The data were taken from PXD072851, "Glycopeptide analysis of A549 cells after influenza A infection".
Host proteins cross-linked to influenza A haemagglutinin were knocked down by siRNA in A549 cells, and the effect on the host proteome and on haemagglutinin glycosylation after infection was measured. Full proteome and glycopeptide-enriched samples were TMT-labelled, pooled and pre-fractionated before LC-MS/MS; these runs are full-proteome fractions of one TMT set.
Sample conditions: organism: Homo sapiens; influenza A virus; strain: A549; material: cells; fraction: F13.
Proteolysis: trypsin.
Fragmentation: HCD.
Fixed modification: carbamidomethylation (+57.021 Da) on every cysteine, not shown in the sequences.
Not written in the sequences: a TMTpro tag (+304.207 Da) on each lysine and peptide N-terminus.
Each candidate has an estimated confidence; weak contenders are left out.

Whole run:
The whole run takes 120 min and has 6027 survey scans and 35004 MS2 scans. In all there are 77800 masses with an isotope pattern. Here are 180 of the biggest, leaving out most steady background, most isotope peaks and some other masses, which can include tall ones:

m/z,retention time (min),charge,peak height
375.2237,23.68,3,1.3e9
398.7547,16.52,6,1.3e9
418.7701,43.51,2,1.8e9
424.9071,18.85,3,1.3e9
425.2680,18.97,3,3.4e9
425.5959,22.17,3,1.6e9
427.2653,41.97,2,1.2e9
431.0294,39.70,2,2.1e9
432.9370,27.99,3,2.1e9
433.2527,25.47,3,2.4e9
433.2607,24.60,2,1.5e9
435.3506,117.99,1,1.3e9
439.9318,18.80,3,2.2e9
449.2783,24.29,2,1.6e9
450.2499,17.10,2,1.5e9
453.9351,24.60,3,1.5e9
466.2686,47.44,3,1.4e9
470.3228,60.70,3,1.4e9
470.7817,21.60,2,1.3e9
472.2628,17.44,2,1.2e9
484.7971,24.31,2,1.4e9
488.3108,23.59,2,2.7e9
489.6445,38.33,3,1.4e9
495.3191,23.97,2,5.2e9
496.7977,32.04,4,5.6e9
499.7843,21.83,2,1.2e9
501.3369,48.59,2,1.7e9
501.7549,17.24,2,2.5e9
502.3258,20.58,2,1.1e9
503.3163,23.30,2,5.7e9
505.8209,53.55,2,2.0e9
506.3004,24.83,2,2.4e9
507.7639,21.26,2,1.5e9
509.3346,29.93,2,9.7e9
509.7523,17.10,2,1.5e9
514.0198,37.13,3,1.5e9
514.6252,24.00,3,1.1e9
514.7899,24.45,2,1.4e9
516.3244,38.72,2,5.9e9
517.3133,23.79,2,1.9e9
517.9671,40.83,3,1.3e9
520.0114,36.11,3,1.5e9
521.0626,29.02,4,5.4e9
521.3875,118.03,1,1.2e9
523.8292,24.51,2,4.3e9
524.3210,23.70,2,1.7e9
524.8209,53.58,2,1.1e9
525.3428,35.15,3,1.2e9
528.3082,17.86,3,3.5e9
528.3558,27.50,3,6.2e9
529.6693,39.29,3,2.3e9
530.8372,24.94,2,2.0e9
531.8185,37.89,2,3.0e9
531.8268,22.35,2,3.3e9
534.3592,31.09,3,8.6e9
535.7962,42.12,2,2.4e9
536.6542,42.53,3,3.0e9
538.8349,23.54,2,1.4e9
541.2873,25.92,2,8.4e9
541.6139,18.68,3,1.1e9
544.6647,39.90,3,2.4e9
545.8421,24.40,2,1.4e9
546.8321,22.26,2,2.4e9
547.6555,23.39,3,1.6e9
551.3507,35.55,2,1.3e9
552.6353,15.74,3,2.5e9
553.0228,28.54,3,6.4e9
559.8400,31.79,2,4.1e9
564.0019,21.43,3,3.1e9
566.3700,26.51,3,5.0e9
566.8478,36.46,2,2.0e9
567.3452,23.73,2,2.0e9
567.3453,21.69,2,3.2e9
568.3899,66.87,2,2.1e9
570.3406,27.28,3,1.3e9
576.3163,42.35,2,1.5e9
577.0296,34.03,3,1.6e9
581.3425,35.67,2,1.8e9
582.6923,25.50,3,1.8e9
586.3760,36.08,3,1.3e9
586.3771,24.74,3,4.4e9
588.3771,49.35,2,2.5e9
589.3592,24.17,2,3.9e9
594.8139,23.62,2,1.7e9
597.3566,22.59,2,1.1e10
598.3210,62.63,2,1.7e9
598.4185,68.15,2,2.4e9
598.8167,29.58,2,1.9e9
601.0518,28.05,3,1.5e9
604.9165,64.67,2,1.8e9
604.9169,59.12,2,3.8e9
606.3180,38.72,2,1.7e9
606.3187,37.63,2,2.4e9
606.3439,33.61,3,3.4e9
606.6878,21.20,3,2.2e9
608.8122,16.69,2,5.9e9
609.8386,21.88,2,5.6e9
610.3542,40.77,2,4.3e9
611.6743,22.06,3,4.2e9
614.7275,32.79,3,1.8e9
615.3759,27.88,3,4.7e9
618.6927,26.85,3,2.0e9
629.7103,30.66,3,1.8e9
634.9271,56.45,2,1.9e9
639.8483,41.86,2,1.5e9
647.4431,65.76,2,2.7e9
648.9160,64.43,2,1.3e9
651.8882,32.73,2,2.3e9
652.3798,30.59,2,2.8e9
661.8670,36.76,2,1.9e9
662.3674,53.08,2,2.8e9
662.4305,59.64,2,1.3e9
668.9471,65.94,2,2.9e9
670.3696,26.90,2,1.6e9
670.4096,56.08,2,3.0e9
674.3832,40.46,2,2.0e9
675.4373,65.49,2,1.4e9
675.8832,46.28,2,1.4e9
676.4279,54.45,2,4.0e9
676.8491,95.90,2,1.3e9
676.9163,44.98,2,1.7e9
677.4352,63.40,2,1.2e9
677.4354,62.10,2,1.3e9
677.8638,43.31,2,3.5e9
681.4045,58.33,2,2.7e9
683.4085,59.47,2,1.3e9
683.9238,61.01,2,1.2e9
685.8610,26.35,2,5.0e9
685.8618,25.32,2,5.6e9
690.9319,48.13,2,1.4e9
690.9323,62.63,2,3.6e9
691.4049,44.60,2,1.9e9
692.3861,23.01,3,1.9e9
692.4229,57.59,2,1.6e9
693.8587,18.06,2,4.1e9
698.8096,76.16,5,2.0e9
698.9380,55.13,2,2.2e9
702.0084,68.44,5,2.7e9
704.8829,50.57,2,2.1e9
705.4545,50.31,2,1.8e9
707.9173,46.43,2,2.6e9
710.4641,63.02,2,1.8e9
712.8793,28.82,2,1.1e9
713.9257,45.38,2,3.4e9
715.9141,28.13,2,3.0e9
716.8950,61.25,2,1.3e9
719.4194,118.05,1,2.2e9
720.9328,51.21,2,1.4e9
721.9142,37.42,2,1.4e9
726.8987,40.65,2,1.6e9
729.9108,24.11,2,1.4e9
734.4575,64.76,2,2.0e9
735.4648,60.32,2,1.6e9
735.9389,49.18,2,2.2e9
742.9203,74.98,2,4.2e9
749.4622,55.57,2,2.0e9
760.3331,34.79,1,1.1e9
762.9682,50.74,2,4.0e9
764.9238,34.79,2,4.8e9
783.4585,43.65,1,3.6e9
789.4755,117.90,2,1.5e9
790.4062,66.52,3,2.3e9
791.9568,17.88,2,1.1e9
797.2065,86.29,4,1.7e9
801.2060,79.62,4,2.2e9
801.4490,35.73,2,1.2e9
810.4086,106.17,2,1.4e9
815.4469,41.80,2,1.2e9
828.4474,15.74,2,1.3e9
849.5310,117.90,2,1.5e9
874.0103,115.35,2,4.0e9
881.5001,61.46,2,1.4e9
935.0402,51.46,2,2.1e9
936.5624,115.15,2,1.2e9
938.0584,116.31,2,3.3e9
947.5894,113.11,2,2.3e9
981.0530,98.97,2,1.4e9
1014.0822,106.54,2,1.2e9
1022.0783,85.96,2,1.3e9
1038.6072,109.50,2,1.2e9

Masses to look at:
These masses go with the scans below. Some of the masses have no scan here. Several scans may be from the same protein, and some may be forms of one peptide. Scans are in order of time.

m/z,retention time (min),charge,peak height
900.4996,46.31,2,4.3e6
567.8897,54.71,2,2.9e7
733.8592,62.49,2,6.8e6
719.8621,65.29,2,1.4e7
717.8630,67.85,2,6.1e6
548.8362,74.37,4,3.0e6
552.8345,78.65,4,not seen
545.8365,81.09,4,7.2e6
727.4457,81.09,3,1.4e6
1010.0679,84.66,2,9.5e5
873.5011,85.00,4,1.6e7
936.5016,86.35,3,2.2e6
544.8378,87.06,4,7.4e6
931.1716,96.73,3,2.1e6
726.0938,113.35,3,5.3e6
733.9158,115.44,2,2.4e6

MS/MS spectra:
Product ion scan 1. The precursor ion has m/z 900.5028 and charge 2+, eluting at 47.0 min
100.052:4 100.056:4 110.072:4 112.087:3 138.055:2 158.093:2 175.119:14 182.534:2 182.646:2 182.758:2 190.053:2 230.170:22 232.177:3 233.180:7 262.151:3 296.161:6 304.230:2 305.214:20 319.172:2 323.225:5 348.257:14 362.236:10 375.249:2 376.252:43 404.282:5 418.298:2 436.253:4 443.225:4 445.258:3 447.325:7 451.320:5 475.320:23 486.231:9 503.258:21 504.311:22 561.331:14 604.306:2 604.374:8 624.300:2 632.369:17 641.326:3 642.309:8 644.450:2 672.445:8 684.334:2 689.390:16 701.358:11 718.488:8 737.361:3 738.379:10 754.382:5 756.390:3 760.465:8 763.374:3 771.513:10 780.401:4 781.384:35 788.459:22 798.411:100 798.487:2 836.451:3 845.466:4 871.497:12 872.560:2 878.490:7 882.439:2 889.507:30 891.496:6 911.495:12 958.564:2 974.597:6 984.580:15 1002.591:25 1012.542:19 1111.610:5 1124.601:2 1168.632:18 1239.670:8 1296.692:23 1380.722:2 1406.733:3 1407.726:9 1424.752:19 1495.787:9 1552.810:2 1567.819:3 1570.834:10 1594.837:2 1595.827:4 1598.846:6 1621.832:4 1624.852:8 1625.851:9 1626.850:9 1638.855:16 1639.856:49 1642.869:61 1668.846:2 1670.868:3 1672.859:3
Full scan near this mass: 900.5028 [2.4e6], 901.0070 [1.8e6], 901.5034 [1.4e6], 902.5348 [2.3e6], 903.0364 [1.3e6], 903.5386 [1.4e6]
Interpretation: AQGAGVTLPPTPSGSR - confident
Source protein: Pyridoxal-dependent decarboxylase domain-containing protein 1 (PDXDC1, Q6P996)
Matched peaks:
- 112.087: Imm-R-NH3
- 158.093: y1-NH3
- 175.119: y1
- 262.151: y2
- 296.161: internal-PPT
- 305.214: intact tag
- 319.172: y3
- 348.257: a1
- 376.252: b1
- 486.231: y5-NH3
- 503.258: y5
- 504.311: b2
- 561.331: b3
- 604.306: y6
- 604.374: a4
- 632.369: b4
- 684.334: y7-NH3
- 689.390: b5
- 701.358: y7
- 760.465: a6
- 780.401: y8-H2O
- 781.384: y8-NH3
- 788.459: b6
- 798.411: y8
- 871.497: b7-H2O
- 889.507: b7
- 891.496: precursor-H2O++
- 911.495: y9
- 974.597: a8
- 984.580: b8-H2O
- 1002.591: b8
- 1012.542: y10
- 1111.610: y11
- 1168.632: y12
- 1239.670: y13
- 1296.692: y14
- 1406.733: y15-H2O
- 1407.726: y15-NH3
- 1424.752: y15

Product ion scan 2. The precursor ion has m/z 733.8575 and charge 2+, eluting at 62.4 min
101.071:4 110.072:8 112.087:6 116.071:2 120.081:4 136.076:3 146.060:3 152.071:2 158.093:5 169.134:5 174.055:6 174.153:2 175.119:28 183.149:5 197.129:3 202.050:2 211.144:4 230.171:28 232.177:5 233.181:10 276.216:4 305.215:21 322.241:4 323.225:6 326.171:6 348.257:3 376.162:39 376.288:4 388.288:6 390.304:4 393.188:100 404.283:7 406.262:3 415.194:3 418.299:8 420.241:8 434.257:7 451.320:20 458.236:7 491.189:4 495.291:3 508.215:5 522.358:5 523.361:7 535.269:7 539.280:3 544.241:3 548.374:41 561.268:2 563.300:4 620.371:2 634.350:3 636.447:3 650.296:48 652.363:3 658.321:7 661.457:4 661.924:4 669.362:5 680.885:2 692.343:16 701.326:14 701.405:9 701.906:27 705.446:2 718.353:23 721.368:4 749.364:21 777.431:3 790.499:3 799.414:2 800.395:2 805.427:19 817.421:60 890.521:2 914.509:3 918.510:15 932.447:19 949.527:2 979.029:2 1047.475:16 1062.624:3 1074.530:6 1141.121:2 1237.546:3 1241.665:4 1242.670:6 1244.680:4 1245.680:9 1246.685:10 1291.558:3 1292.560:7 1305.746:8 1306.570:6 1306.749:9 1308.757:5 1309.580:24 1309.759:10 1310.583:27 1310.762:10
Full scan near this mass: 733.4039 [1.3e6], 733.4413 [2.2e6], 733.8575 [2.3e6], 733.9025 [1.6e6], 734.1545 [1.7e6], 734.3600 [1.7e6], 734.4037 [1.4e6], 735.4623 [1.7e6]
Interpretation: DDDVPLDW[Dioxidation]R - fairly confident
Source protein: Bifunctional 3'-phosphoadenosine 5'-phosphosulfate synthase 2 (PAPSS2, O95340)
Matched peaks:
- 112.087: Imm-R-NH3
- 158.093: y1-NH3
- 169.134: internal-VP-CO
- 175.119: y1
- 183.149: internal-PL-CO
- 197.129: internal-VP
- 211.144: internal-PL
- 305.215: intact tag
- 326.171: internal-PLD
- 376.162: y2-NH3
- 393.188: y2
- 420.241: b1
- 491.189: y3-NH3
- 508.215: y3
- 535.269: b2
- 544.241: internal-PLDW[Dioxidation]
- 650.296: b3
- 701.326: y5-NH3
- 718.353: y5
- 721.368: a4
- 749.364: b4
- 799.414: y6-H2O
- 800.395: y6-NH3
- 817.421: y6
- 932.447: y7
- 1047.475: y8
- 1074.530: b7

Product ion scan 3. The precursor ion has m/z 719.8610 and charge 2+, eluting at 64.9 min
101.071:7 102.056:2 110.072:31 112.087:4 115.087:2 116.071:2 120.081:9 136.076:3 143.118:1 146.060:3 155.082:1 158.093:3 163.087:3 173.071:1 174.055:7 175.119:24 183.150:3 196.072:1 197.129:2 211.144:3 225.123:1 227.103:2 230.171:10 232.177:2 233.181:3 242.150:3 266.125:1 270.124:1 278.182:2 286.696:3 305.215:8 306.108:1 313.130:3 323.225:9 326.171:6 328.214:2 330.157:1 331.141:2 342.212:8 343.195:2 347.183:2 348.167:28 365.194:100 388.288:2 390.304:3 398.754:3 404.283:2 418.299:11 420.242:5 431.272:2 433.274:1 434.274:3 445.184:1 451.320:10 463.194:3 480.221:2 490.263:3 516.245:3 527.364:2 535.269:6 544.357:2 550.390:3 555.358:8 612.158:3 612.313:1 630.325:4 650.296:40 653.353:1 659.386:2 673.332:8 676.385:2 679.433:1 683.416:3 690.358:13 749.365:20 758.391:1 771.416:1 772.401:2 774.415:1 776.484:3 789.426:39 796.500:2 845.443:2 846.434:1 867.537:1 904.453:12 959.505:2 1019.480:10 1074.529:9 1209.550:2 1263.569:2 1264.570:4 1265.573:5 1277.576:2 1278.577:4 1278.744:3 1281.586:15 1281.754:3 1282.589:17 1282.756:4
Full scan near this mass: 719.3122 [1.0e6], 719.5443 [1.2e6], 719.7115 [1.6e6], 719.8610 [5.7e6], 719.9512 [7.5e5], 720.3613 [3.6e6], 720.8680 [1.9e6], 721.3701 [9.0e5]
Compared with scan 2, the neutral mass is about 27.99 Da lighter. Recurring here: scan 2's b1, b2, b3, b4, b7 and y1. Moved by the same mass: that scan's y2 to 365.194, y3 to 480.221, y5 to 690.358, y6 to 789.426, y7 to 904.453.
Interpretation: DDDVPLDW[Trp->Kynurenin]R - fairly confident
Source protein: Bifunctional 3'-phosphoadenosine 5'-phosphosulfate synthase 2 (PAPSS2, O95340)
Matched peaks:
- 112.087: Imm-R-NH3
- 158.093: y1-NH3
- 175.119: y1
- 183.150: internal-PL-CO
- 197.129: internal-VP
- 211.144: internal-PL
- 305.215: intact tag
- 306.108: internal-DW[Trp->Kynurenin]
- 326.171: internal-PLD
- 347.183: y2-H2O
- 348.167: y2-NH3
- 365.194: y2
- 420.242: b1
- 463.194: y3-NH3
- 480.221: y3
- 516.245: internal-PLDW[Trp->Kynurenin]
- 535.269: b2
- 650.296: b3
- 673.332: y5-NH3
- 690.358: y5
- 749.365: b4
- 771.416: y6-H2O
- 772.401: y6-NH3
- 789.426: y6
- 904.453: y7
- 959.505: b6
- 1019.480: y8
- 1074.529: b7

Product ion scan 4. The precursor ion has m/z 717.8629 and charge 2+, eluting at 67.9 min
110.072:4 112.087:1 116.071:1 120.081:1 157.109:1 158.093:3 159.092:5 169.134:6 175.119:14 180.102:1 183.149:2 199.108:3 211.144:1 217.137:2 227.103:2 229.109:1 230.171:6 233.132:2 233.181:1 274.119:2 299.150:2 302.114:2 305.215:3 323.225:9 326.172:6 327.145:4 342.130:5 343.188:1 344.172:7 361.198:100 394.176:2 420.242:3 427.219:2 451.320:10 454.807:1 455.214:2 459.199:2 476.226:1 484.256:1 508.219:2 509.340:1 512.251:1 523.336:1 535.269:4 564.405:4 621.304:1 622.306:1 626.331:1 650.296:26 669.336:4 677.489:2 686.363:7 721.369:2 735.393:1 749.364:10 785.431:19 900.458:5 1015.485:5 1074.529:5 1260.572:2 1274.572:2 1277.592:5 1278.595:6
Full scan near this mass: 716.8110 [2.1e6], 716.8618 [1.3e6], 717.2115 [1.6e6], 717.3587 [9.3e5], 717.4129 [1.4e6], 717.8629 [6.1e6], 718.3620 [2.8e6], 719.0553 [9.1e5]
Against scan 3, this peptide measures about 4.00 Da lighter. Recurring here: that scan's b1, b2, b3, b4, b7 and y1. Shifted by that mass: that scan's y2 to 361.198, y3 to 476.226, y5 to 686.363, y6 to 785.431, y7 to 900.458.
Interpretation: DDDVPLDWR - confident
Source protein: Bifunctional 3'-phosphoadenosine 5'-phosphosulfate synthase 2 (PAPSS2, O95340)
Matched peaks:
- 112.087: Imm-R-NH3
- 157.109: y1-H2O
- 158.093: y1-NH3
- 159.092: Imm-W
- 175.119: y1
- 183.149: internal-PL-CO
- 211.144: internal-PL
- 274.119: internal-DW-CO
- 302.114: internal-DW
- 305.215: intact tag
- 326.172: internal-PLD
- 343.188: y2-H2O
- 344.172: y2-NH3
- 361.198: y2
- 420.242: b1
- 459.199: y3-NH3
- 476.226: y3
- 512.251: internal-PLDW
- 535.269: b2
- 622.306: a3
- 650.296: b3
- 669.336: y5-NH3
- 686.363: y5
- 721.369: a4
- 749.364: b4
- 785.431: y6
- 900.458: y7
- 1015.485: y8
- 1074.529: b7

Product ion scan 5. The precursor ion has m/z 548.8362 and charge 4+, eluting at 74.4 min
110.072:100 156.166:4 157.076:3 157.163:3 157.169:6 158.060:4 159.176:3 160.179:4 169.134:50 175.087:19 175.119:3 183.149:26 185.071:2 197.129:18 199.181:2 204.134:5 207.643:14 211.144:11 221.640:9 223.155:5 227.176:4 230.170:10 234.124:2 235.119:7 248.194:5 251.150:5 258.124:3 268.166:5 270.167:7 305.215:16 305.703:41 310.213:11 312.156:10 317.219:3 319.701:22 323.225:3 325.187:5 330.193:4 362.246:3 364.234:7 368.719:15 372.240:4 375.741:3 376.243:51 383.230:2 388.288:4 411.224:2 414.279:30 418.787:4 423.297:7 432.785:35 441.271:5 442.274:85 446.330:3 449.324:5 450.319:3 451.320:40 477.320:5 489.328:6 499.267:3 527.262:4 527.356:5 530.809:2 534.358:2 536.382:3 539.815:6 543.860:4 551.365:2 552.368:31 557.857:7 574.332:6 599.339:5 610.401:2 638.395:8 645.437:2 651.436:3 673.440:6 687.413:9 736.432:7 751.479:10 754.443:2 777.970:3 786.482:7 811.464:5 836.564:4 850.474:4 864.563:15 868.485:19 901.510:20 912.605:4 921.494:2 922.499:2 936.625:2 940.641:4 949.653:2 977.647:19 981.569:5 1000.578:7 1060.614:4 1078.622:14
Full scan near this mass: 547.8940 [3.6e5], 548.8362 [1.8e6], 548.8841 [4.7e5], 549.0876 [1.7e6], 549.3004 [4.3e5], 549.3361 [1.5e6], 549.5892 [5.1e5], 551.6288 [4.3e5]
Interpretation: HPVLLLHPLGGW[Oxidation]TK - fairly confident
Source protein: Bifunctional 3'-phosphoadenosine 5'-phosphosulfate synthase 2 (PAPSS2, O95340)
Matched peaks:
- 110.072: Imm-H
- 169.134: internal-PV-CO
- 183.149: internal-PL-CO
- 197.129: internal-PV
- 199.181: internal-LL-CO
- 211.144: internal-PL
- 221.640: b1++
- 223.155: internal-LH-CO
- 227.176: internal-LL
- 235.119: internal-HP
- 251.150: internal-LH
- 268.166: internal-PLG
- 270.167: b2++
- 305.215: intact tag
- 310.213: internal-PVL
- 319.701: b3++
- 325.187: internal-PLGG
- 364.234: internal-LLH
- 368.719: y3-H2O++
- 372.240: b7+++
- 376.243: b4++
- 414.279: a1
- 423.297: internal-PVLL
- 432.785: b5++
- 442.274: b1
- 451.320: y1
- 477.320: internal-LLLH
- 489.328: b6++
- 527.262: internal-PLGGW[Oxidation]
- 530.809: y7-H2O++
- 534.358: y2-H2O
- 536.382: internal-PVLLL
- 539.815: y7++
- 552.368: y2
- 557.857: b7++
- 599.339: y8-H2O++
- 610.401: a3
- 638.395: b3
- 673.440: internal-PVLLLH
- 736.432: y3-H2O
- 751.479: b4
- 754.443: y3
- 777.970: y11++
- 811.464: y4
- 836.564: a5
- 850.474: y5-H2O
- 864.563: b5
- 868.485: y5
- 949.653: a6
- 977.647: b6
- 981.569: y6
- 1060.614: y7-H2O
- 1078.622: y7

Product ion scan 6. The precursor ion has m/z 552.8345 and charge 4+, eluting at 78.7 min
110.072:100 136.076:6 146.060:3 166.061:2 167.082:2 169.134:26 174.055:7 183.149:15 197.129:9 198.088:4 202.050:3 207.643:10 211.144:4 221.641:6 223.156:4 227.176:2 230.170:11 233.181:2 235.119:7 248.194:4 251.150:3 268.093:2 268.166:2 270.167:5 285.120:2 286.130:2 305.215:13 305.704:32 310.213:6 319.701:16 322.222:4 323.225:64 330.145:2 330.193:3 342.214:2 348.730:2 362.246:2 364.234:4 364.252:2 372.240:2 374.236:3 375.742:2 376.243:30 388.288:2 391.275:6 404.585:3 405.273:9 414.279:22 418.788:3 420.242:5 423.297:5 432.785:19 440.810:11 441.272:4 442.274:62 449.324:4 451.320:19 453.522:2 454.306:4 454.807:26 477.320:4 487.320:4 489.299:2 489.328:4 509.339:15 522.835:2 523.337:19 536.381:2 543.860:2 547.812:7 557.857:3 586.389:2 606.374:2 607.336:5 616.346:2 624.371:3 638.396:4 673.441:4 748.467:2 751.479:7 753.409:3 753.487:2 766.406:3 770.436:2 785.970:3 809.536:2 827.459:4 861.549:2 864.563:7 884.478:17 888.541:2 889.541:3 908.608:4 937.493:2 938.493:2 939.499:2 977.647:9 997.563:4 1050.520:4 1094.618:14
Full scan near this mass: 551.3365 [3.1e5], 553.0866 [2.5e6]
Relative to scan 5, this peptide measures about 15.99 Da heavier. Shared peaks include that scan's b4++, b5, b5++, b6, b6++, b7++, b7+++ and y1. Moved by the same mass: that scan's y3 to 770.436, y4 to 827.459, y5 to 884.478, y6 to 997.563, y7 to 1094.618.
Interpretation: HPVLLLHPLGGW[Dioxidation]TK - fairly confident
Source protein: Bifunctional 3'-phosphoadenosine 5'-phosphosulfate synthase 2 (PAPSS2, O95340)
Matched peaks:
- 110.072: Imm-H
- 169.134: internal-PV-CO
- 183.149: internal-PL-CO
- 197.129: internal-PV
- 211.144: internal-PL
- 221.641: b1++
- 223.156: internal-LH-CO
- 227.176: internal-LL
- 235.119: internal-HP
- 251.150: internal-LH
- 268.166: internal-PLG
- 270.167: b2++
- 305.215: intact tag
- 310.213: internal-PVL
- 319.701: b3++
- 364.234: internal-LLH
- 372.240: b7+++
- 376.243: b4++
- 414.279: a1
- 423.297: internal-PVLL
- 432.785: b5++
- 442.274: b1
- 451.320: y1
- 477.320: internal-LLLH
- 489.328: b6++
- 536.381: internal-PVLLL
- 547.812: y7++
- 557.857: b7++
- 607.336: y8-H2O++
- 616.346: y8++
- 638.396: b3
- 673.441: internal-PVLLLH
- 751.479: b4
- 753.409: y3-NH3
- 770.436: y3
- 785.970: y11++
- 827.459: y4
- 864.563: b5
- 884.478: y5
- 977.647: b6
- 997.563: y6
- 1094.618: y7

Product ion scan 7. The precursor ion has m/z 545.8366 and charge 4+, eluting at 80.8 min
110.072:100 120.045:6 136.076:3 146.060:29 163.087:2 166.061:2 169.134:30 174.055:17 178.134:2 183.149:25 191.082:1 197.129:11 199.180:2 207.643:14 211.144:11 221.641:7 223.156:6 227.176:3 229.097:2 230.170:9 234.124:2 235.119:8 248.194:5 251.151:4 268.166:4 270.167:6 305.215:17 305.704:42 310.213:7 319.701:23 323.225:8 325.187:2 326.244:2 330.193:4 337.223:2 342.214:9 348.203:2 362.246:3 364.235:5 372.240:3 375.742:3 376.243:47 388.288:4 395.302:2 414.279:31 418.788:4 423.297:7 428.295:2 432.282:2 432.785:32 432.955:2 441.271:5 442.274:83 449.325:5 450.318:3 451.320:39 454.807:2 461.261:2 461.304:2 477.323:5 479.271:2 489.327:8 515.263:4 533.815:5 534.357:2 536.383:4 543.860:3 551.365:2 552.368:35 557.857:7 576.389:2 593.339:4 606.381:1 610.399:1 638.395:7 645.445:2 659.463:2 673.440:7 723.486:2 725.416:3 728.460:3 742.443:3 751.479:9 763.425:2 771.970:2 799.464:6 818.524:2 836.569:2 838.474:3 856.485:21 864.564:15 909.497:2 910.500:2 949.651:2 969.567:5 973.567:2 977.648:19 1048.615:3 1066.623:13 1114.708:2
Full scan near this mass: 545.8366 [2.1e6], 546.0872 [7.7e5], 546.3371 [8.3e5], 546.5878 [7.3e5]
Compared with scan 5, this peptide measures about 12.00 Da lighter. The peaks in common include that scan's b5, b5++, b6, b6++, b7++, b7+++, y1 and y2. Shifted by that mass: that scan's y3 to 742.443, y4 to 799.464, y5 to 856.485, y6 to 969.567, y7 to 1066.623.
Interpretation: HPVLLLHPLGGW[Trp->Kynurenin]TK - fairly confident
Source protein: Bifunctional 3'-phosphoadenosine 5'-phosphosulfate synthase 2 (PAPSS2, O95340)
Matched peaks:
- 110.072: Imm-H
- 169.134: internal-PV-CO
- 183.149: internal-PL-CO
- 197.129: internal-PV
- 199.180: internal-LL-CO
- 211.144: internal-PL
- 221.641: b1++
- 223.156: internal-LH-CO
- 227.176: internal-LL
- 235.119: internal-HP
- 251.151: internal-LH
- 268.166: internal-PLG
- 270.167: b2++
- 305.215: intact tag
- 310.213: internal-PVL
- 319.701: b3++
- 325.187: internal-PLGG
- 326.244: internal-VLL
- 348.203: internal-LHP
- 364.235: internal-LLH
- 372.240: b7+++
- 376.243: b4++
- 414.279: a1
- 423.297: internal-PVLL
- 432.785: b5++
- 442.274: b1
- 451.320: y1
- 489.327: b6++
- 515.263: internal-PLGGW[Trp->Kynurenin]
- 533.815: y7++
- 534.357: y2-H2O
- 536.383: internal-PVLLL
- 552.368: y2
- 557.857: b7++
- 593.339: y8-H2O++
- 606.381: b8++
- 610.399: a3
- 638.395: b3
- 673.440: internal-PVLLLH
- 723.486: a4
- 725.416: y3-NH3
- 742.443: y3
- 751.479: b4
- 771.970: y11++
- 799.464: y4
- 836.569: a5
- 838.474: y5-H2O
- 856.485: y5
- 864.564: b5
- 949.651: a6
- 969.567: y6
- 977.648: b6
- 1048.615: y7-H2O
- 1066.623: y7
- 1114.708: b7

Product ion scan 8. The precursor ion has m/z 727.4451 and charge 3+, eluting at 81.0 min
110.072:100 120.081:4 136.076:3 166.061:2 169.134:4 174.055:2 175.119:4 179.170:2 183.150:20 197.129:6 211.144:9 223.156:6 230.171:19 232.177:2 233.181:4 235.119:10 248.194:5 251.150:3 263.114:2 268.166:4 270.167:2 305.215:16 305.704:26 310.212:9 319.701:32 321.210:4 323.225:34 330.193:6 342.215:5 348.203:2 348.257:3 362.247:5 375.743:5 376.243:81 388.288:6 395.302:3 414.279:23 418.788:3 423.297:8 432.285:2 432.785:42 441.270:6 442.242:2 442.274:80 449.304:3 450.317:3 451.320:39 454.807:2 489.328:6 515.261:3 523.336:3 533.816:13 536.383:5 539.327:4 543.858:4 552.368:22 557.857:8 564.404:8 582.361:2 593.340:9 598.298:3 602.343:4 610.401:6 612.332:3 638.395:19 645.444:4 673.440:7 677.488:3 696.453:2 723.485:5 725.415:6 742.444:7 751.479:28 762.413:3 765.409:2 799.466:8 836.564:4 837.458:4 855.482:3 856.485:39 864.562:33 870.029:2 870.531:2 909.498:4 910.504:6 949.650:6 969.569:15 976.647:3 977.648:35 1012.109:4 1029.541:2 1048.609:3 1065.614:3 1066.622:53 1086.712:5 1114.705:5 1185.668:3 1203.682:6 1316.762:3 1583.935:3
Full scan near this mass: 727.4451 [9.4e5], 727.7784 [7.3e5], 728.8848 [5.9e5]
Same neutral mass as scan 7, in a different charge state and at about the same time. Recurring here: scan 7's y1, y2, y3, y4, y5, y6, y7 and y7++.
Interpretation: HPVLLLHPLGGW[Trp->Kynurenin]TK - fairly confident
Source protein: Bifunctional 3'-phosphoadenosine 5'-phosphosulfate synthase 2 (PAPSS2, O95340)
Matched peaks:
- 110.072: Imm-H
- 169.134: internal-PV-CO
- 183.150: internal-PL-CO
- 197.129: internal-PV
- 211.144: internal-PL
- 223.156: internal-LH-CO
- 235.119: internal-HP
- 251.150: internal-LH
- 268.166: internal-PLG
- 270.167: b2++
- 305.215: intact tag
- 310.212: internal-PVL
- 319.701: b3++
- 348.203: internal-LHP
- 376.243: b4++
- 414.279: a1
- 423.297: internal-PVLL
- 432.785: b5++
- 442.274: b1
- 451.320: y1
- 489.328: b6++
- 515.261: internal-PLGGW[Trp->Kynurenin]
- 533.816: y7++
- 536.383: internal-PVLLL
- 539.327: b2
- 552.368: y2
- 557.857: b7++
- 593.340: y8-H2O++
- 602.343: y8++
- 610.401: a3
- 638.395: b3
- 673.440: internal-PVLLLH
- 723.485: a4
- 725.415: y3-NH3
- 742.444: y3
- 751.479: b4
- 799.466: y4
- 836.564: a5
- 856.485: y5
- 864.562: b5
- 870.029: y13++
- 870.531: y13++ M+1
- 949.650: a6
- 969.569: y6
- 977.648: b6
- 1048.609: y7-H2O
- 1066.622: y7
- 1086.712: a7
- 1114.705: b7
- 1185.668: y8-H2O
- 1203.682: y8
- 1316.762: y9

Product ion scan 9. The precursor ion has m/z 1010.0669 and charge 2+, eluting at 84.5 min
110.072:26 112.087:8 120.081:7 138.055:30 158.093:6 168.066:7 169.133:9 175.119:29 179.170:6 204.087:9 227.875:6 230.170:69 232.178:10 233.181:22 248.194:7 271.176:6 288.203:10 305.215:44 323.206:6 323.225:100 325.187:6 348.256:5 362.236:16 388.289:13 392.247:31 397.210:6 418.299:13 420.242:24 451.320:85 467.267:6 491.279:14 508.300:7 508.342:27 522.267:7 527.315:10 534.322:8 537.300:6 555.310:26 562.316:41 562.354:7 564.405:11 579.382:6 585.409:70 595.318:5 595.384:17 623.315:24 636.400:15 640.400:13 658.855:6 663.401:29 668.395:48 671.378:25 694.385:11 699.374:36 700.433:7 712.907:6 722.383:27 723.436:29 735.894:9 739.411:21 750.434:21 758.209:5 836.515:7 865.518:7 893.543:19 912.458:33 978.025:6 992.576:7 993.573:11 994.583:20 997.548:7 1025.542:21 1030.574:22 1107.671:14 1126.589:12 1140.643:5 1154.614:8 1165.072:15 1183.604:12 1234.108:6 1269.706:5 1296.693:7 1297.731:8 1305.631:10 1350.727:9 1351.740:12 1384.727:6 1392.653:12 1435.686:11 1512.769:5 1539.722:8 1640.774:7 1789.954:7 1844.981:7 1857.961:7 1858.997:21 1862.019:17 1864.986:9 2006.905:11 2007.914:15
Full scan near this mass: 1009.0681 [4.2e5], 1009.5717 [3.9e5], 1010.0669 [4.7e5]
Interpretation: GCTVW[Trp->Kynurenin]LTGLSGAGK - fairly confident
Source protein: Bifunctional 3'-phosphoadenosine 5'-phosphosulfate synthase 2 (PAPSS2, O95340) (or a close relative)
Matched peaks:
- 305.215: intact tag
- 362.236: b1
- 451.320: y1
- 508.342: y2
- 522.267: b2
- 562.354: y3-NH3
- 579.382: y3
- 595.318: a3
- 623.315: b3
- 636.400: y4
- 694.385: a4
- 722.383: b4
- 723.436: y5
- 836.515: y6
- 893.543: y7
- 912.458: b5
- 994.583: y8
- 997.548: a6
- 1025.542: b6
- 1107.671: y9
- 1126.589: b7
- 1183.604: b8
- 1296.693: b9

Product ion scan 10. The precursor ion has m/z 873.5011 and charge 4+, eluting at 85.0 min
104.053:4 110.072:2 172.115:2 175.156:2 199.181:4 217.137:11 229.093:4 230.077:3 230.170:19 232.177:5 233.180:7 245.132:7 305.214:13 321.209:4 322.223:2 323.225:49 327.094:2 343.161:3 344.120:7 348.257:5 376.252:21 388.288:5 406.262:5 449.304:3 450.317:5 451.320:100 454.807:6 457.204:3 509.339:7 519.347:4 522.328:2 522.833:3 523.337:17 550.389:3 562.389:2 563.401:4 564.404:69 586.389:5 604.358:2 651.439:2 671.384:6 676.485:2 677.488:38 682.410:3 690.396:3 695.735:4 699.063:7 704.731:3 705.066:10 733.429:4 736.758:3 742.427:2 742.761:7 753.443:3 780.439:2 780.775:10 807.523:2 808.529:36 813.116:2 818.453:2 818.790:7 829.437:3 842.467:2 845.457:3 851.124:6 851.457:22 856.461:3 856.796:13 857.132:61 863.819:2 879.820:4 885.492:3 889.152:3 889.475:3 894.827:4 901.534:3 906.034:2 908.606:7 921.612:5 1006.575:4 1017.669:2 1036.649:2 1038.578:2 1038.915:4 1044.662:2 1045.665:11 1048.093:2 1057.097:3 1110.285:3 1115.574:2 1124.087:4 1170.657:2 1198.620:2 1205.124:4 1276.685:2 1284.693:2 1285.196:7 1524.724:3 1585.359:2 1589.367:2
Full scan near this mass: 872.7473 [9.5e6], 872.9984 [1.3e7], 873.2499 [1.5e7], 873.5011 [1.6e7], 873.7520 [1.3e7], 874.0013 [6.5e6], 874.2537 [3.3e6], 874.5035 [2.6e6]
Interpretation: unassigned

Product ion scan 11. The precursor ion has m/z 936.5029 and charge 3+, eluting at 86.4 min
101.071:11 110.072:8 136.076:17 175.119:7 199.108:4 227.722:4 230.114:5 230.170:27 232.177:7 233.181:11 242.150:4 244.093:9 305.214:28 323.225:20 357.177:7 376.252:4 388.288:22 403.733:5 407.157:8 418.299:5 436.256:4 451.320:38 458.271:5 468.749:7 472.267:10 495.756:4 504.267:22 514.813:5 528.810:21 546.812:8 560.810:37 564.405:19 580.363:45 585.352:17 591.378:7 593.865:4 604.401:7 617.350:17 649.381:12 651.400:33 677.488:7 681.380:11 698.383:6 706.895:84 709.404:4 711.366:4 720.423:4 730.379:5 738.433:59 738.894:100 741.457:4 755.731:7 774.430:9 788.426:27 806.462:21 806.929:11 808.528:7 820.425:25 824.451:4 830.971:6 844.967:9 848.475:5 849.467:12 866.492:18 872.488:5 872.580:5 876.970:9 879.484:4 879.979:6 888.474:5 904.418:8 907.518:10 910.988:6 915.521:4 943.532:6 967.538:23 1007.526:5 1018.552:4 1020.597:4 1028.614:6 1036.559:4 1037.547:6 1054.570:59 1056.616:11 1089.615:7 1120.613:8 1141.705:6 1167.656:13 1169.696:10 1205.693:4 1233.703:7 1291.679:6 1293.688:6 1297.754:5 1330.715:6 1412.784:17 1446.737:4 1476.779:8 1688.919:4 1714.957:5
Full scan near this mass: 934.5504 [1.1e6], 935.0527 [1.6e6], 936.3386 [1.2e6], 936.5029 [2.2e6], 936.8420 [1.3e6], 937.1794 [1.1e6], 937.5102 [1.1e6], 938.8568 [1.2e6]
Interpretation: RM[Oxidation]EAQALLQDYISTQSAKE at M+1 - confident
Source protein: Alanyl-tRNA editing protein Aarsd1 (AARSD1, Q9BTE6)
Matched peaks:
- 101.071: Imm-Q
- 136.076: Imm-Y
- 230.114: internal-TQ
- 242.150: internal-LQ
- 244.093: internal-QD
- 305.214: intact tag
- 357.177: internal-LQD
- 407.157: internal-QDY
- 468.749: b5++
- 495.756: b6-NH3++
- 504.267: b6++
- 560.810: b7++
- 580.363: y2
- 591.378: internal-SAK
- 617.350: b8++
- 651.400: y3
- 681.380: b9++
- 709.404: a3
- 720.423: y4-H2O
- 730.379: b10-NH3++
- 738.433: y4
- 738.894: b10++
- 820.425: b11++
- 848.475: y5-H2O
- 849.467: y5-NH3
- 866.492: y5
- 872.488: b5-CH4SO
- 876.970: b12++
- 943.532: b6-CH4SO
- 967.538: y6
- 1007.526: b6
- 1036.559: y7-H2O
- 1037.547: y7-NH3
- 1054.570: y7
- 1056.616: b7-CH4SO
- 1120.613: b7
- 1167.656: y8
- 1169.696: b8-CH4SO
- 1205.693: a8
- 1233.703: b8
- 1297.754: b9-CH4SO
- 1330.715: y9
- 1412.784: b10-CH4SO
- 1476.779: b10

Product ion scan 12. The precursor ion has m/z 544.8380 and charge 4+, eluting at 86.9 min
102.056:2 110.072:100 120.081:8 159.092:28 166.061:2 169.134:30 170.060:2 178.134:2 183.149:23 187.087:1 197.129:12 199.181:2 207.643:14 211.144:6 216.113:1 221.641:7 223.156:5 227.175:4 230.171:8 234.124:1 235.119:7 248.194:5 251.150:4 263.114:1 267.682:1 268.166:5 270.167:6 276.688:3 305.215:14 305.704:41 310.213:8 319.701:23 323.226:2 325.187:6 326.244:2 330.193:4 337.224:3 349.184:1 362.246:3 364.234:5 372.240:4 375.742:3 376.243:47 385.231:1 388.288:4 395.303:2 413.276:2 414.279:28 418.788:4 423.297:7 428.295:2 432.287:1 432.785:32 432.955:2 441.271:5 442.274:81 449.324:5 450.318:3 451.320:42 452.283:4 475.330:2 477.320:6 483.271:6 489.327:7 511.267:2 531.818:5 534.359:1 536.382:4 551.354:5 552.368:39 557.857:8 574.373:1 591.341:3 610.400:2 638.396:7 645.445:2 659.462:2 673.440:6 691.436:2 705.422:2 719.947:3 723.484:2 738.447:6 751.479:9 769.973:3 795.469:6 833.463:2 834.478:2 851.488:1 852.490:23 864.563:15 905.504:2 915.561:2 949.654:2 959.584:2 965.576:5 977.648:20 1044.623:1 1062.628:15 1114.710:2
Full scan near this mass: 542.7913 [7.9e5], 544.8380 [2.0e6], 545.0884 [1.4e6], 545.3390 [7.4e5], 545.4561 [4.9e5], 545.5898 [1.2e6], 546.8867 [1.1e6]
Against scan 8, this peptide measures about 3.99 Da lighter. Recurring here: scan 8's b5, b5++, b6, b6++, b7, b7++, y1 and y2. Moved by the same mass: that scan's y3 to 738.447, y4 to 795.469, y5 to 852.490, y6 to 965.576, y7 to 1062.628.
Interpretation: HPVLLLHPLGGWTK - confident
Source protein: Bifunctional 3'-phosphoadenosine 5'-phosphosulfate synthase 2 (PAPSS2, O95340)
Matched peaks:
- 110.072: Imm-H
- 159.092: Imm-W
- 169.134: internal-PV-CO
- 183.149: internal-PL-CO
- 197.129: internal-PV
- 199.181: internal-LL-CO
- 211.144: internal-PL
- 221.641: b1++
- 223.156: internal-LH-CO
- 227.175: internal-LL
- 235.119: internal-HP
- 251.150: internal-LH
- 267.682: y2-H2O++
- 268.166: internal-PLG
- 270.167: b2++
- 276.688: y2++
- 305.215: intact tag
- 310.213: internal-PVL
- 319.701: b3++
- 325.187: internal-PLGG
- 326.244: internal-VLL
- 364.234: internal-LLH
- 372.240: b7+++
- 376.243: b4++
- 414.279: a1
- 423.297: internal-PVLL
- 432.785: b5++
- 442.274: b1
- 451.320: y1
- 477.320: internal-LLLH
- 489.327: b6++
- 511.267: internal-PLGGW
- 531.818: y7++
- 534.359: y2-H2O
- 536.382: internal-PVLLL
- 552.368: y2
- 557.857: b7++
- 591.341: y8-H2O++
- 610.400: a3
- 638.396: b3
- 673.440: internal-PVLLLH
- 691.436: b10++
- 719.947: b11++
- 723.484: a4
- 738.447: y3
- 751.479: b4
- 769.973: y11++
- 795.469: y4
- 834.478: y5-H2O
- 852.490: y5
- 864.563: b5
- 949.654: a6
- 965.576: y6
- 977.648: b6
- 1044.623: y7-H2O
- 1062.628: y7
- 1114.710: b7

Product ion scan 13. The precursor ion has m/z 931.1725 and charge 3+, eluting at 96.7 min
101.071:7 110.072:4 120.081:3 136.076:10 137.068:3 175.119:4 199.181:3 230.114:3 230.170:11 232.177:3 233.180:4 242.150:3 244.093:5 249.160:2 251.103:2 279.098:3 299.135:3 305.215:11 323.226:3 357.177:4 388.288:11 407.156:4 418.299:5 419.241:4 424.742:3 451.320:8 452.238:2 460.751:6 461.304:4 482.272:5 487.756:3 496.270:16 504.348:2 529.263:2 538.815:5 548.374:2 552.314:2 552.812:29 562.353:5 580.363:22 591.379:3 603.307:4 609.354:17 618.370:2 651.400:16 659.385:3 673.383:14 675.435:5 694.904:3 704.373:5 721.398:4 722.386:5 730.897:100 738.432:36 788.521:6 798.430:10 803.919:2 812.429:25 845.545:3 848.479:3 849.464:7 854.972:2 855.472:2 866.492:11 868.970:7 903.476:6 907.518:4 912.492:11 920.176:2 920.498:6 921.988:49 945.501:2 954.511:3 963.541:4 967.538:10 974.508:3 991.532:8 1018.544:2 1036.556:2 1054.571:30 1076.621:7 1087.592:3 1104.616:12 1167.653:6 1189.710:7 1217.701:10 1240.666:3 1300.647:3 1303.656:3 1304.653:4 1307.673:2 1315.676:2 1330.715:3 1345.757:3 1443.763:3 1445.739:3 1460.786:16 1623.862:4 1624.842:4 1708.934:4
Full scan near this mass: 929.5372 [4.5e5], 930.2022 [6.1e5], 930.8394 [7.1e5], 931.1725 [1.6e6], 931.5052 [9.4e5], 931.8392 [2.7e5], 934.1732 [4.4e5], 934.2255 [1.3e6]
Interpretation: RMEAQALLQDYISTQSAKE at M+1 - confident
Source protein: Alanyl-tRNA editing protein Aarsd1 (AARSD1, Q9BTE6)
Matched peaks:
- 101.071: Imm-Q
- 136.076: Imm-Y
- 230.114: internal-TQ
- 242.150: internal-LQ
- 244.093: internal-QD
- 251.103: internal-DY-CO
- 279.098: internal-DY
- 305.215: intact tag
- 357.177: internal-LQD
- 407.156: internal-QDY
- 424.742: y5-H2O++
- 452.238: b5-NH3++
- 460.751: b5++
- 487.756: b6-NH3++
- 496.270: b6++
- 504.348: internal-AK
- 552.812: b7++
- 562.353: y2-H2O
- 580.363: y2
- 591.379: internal-SAK
- 609.354: b8++
- 651.400: y3
- 673.383: b9++
- 704.373: b3-NH3
- 721.398: b3
- 722.386: b10-NH3++
- 730.897: b10++
- 738.432: y4
- 803.919: b11-NH3++
- 812.429: b11++
- 848.479: y5-H2O
- 849.464: y5-NH3
- 866.492: y5
- 868.970: b12++
- 903.476: b5-NH3
- 912.492: b13++
- 920.498: b5
- 963.541: a6
- 967.538: y6
- 974.508: b6-NH3
- 991.532: b6
- 1036.556: y7-H2O
- 1054.571: y7
- 1076.621: a7
- 1087.592: b7-NH3
- 1104.616: b7
- 1167.653: y8
- 1189.710: a8
- 1217.701: b8
- 1330.715: y9
- 1345.757: b9
- 1443.763: b10-NH3
- 1445.739: y10
- 1460.786: b10
- 1623.862: b11

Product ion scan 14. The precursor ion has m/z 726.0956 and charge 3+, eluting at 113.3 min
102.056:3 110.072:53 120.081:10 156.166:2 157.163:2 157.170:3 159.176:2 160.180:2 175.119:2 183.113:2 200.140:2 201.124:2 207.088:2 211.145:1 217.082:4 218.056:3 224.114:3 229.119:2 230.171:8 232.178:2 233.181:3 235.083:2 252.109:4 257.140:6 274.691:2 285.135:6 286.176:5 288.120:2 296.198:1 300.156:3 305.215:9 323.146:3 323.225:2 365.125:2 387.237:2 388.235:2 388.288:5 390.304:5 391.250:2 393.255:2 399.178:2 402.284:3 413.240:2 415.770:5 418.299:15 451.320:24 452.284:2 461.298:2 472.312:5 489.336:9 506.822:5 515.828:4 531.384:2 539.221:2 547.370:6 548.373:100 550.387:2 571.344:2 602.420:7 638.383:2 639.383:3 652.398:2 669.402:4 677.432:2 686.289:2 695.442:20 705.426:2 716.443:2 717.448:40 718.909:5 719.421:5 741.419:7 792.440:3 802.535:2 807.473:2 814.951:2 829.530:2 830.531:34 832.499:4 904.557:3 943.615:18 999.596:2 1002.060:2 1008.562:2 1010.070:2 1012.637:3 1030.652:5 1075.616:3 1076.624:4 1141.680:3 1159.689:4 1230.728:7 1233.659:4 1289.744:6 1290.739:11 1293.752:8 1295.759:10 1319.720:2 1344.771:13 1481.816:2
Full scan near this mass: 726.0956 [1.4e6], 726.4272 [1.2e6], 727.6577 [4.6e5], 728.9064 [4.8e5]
Interpretation: IALDLISEANHFPK - confident
Source protein: Protein arginine N-methyltransferase 9 (PRMT9, Q6P2P2)
Matched peaks:
- 102.056: Imm-E
- 110.072: Imm-H
- 120.081: Imm-F
- 183.113: internal-IS-H2O
- 201.124: internal-IS
- 217.082: internal-SE
- 224.114: internal-NH-CO
- 229.119: internal-LD
- 252.109: internal-NH
- 257.140: internal-HF-CO
- 274.691: y2++
- 285.135: internal-HF
- 288.120: internal-SEA
- 300.156: internal-ALD
- 305.215: intact tag
- 323.146: internal-ANH
- 390.304: a1
- 399.178: internal-NHF
- 413.240: internal-ALDL
- 418.299: b1
- 451.320: y1
- 489.336: b2
- 548.373: y2
- 602.420: b3
- 677.432: y3-H2O
- 695.442: y3
- 717.448: b4
- 741.419: b11++
- 802.535: a5
- 814.951: b12++
- 830.531: b5
- 832.499: y4
- 943.615: b6
- 1012.637: b7-H2O
- 1030.652: b7
- 1141.680: b8-H2O
- 1159.689: b8
- 1230.728: b9
- 1233.659: y8
- 1344.771: b10

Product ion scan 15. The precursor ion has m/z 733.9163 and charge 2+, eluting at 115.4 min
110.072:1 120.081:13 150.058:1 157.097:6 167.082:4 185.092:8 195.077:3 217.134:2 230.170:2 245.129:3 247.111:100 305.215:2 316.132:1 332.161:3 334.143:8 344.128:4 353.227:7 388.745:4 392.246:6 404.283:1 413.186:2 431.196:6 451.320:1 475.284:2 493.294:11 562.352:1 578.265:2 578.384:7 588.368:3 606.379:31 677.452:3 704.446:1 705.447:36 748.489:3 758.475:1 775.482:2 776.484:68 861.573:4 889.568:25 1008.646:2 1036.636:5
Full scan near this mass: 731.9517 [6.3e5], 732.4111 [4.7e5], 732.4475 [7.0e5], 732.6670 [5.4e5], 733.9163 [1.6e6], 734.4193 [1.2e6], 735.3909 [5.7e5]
Interpretation: STIVAIFPSPM - confident
Source protein: Bifunctional 3'-phosphoadenosine 5'-phosphosulfate synthase 2 (PAPSS2, O95340)
Matched peaks:
- 120.081: Imm-F
- 150.058: y1
- 157.097: internal-PS-CO
- 167.082: internal-PS-H2O
- 185.092: internal-PS
- 217.134: internal-FP-CO
- 245.129: internal-FP
- 247.111: y2
- 305.215: intact tag
- 316.132: y3-H2O
- 332.161: internal-FPS
- 334.143: y3
- 392.246: b1
- 413.186: y4-H2O
- 431.196: y4
- 475.284: b2-H2O
- 493.294: b2
- 578.265: y5
- 578.384: a3
- 588.368: b3-H2O
- 606.379: b3
- 677.452: a4
- 705.447: b4
- 748.489: a5
- 758.475: b5-H2O
- 776.484: b5
- 861.573: a6
- 889.568: b6
- 1008.646: a7
- 1036.636: b7

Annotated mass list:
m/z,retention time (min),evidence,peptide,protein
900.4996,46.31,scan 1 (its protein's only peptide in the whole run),AQGAGVTLPPTPSGSR,PDXDC1 (rests on one peptide)
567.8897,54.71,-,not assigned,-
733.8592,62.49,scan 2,DDDVPLDW[Dioxidation]R,PAPSS2
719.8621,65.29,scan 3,DDDVPLDW[Trp->Kynurenin]R,PAPSS2
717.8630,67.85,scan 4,DDDVPLDWR,PAPSS2
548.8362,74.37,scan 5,HPVLLLHPLGGW[Oxidation]TK,PAPSS2
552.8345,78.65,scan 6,HPVLLLHPLGGW[Dioxidation]TK,PAPSS2
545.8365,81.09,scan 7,HPVLLLHPLGGW[Trp->Kynurenin]TK,PAPSS2
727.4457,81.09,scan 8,HPVLLLHPLGGW[Trp->Kynurenin]TK,PAPSS2
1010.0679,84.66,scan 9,GCTVW[Trp->Kynurenin]LTGLSGAGK,PAPSS2 (or a close relative)
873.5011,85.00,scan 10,not assigned,-
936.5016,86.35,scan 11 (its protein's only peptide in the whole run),RM[Oxidation]EAQALLQDYISTQSAKE at M+1,AARSD1 (rests on one peptide)
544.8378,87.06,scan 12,HPVLLLHPLGGWTK,PAPSS2
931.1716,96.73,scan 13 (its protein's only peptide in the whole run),RMEAQALLQDYISTQSAKE at M+1,AARSD1 (rests on one peptide)
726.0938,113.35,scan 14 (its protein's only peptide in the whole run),IALDLISEANHFPK,PRMT9 (rests on one peptide)
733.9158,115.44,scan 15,STIVAIFPSPM,PAPSS2

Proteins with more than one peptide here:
- Scans 2, 3, 4, 5, 6, 7, 8, 9, 12 and 15: 4 peptides of Bifunctional 3'-phosphoadenosine 5'-phosphosulfate synthase 2 (PAPSS2, O95340). These scans cover residues 42-55, 436-458 and 475-485 of its 614 residues. 1 of the peptides could also come from a close relative.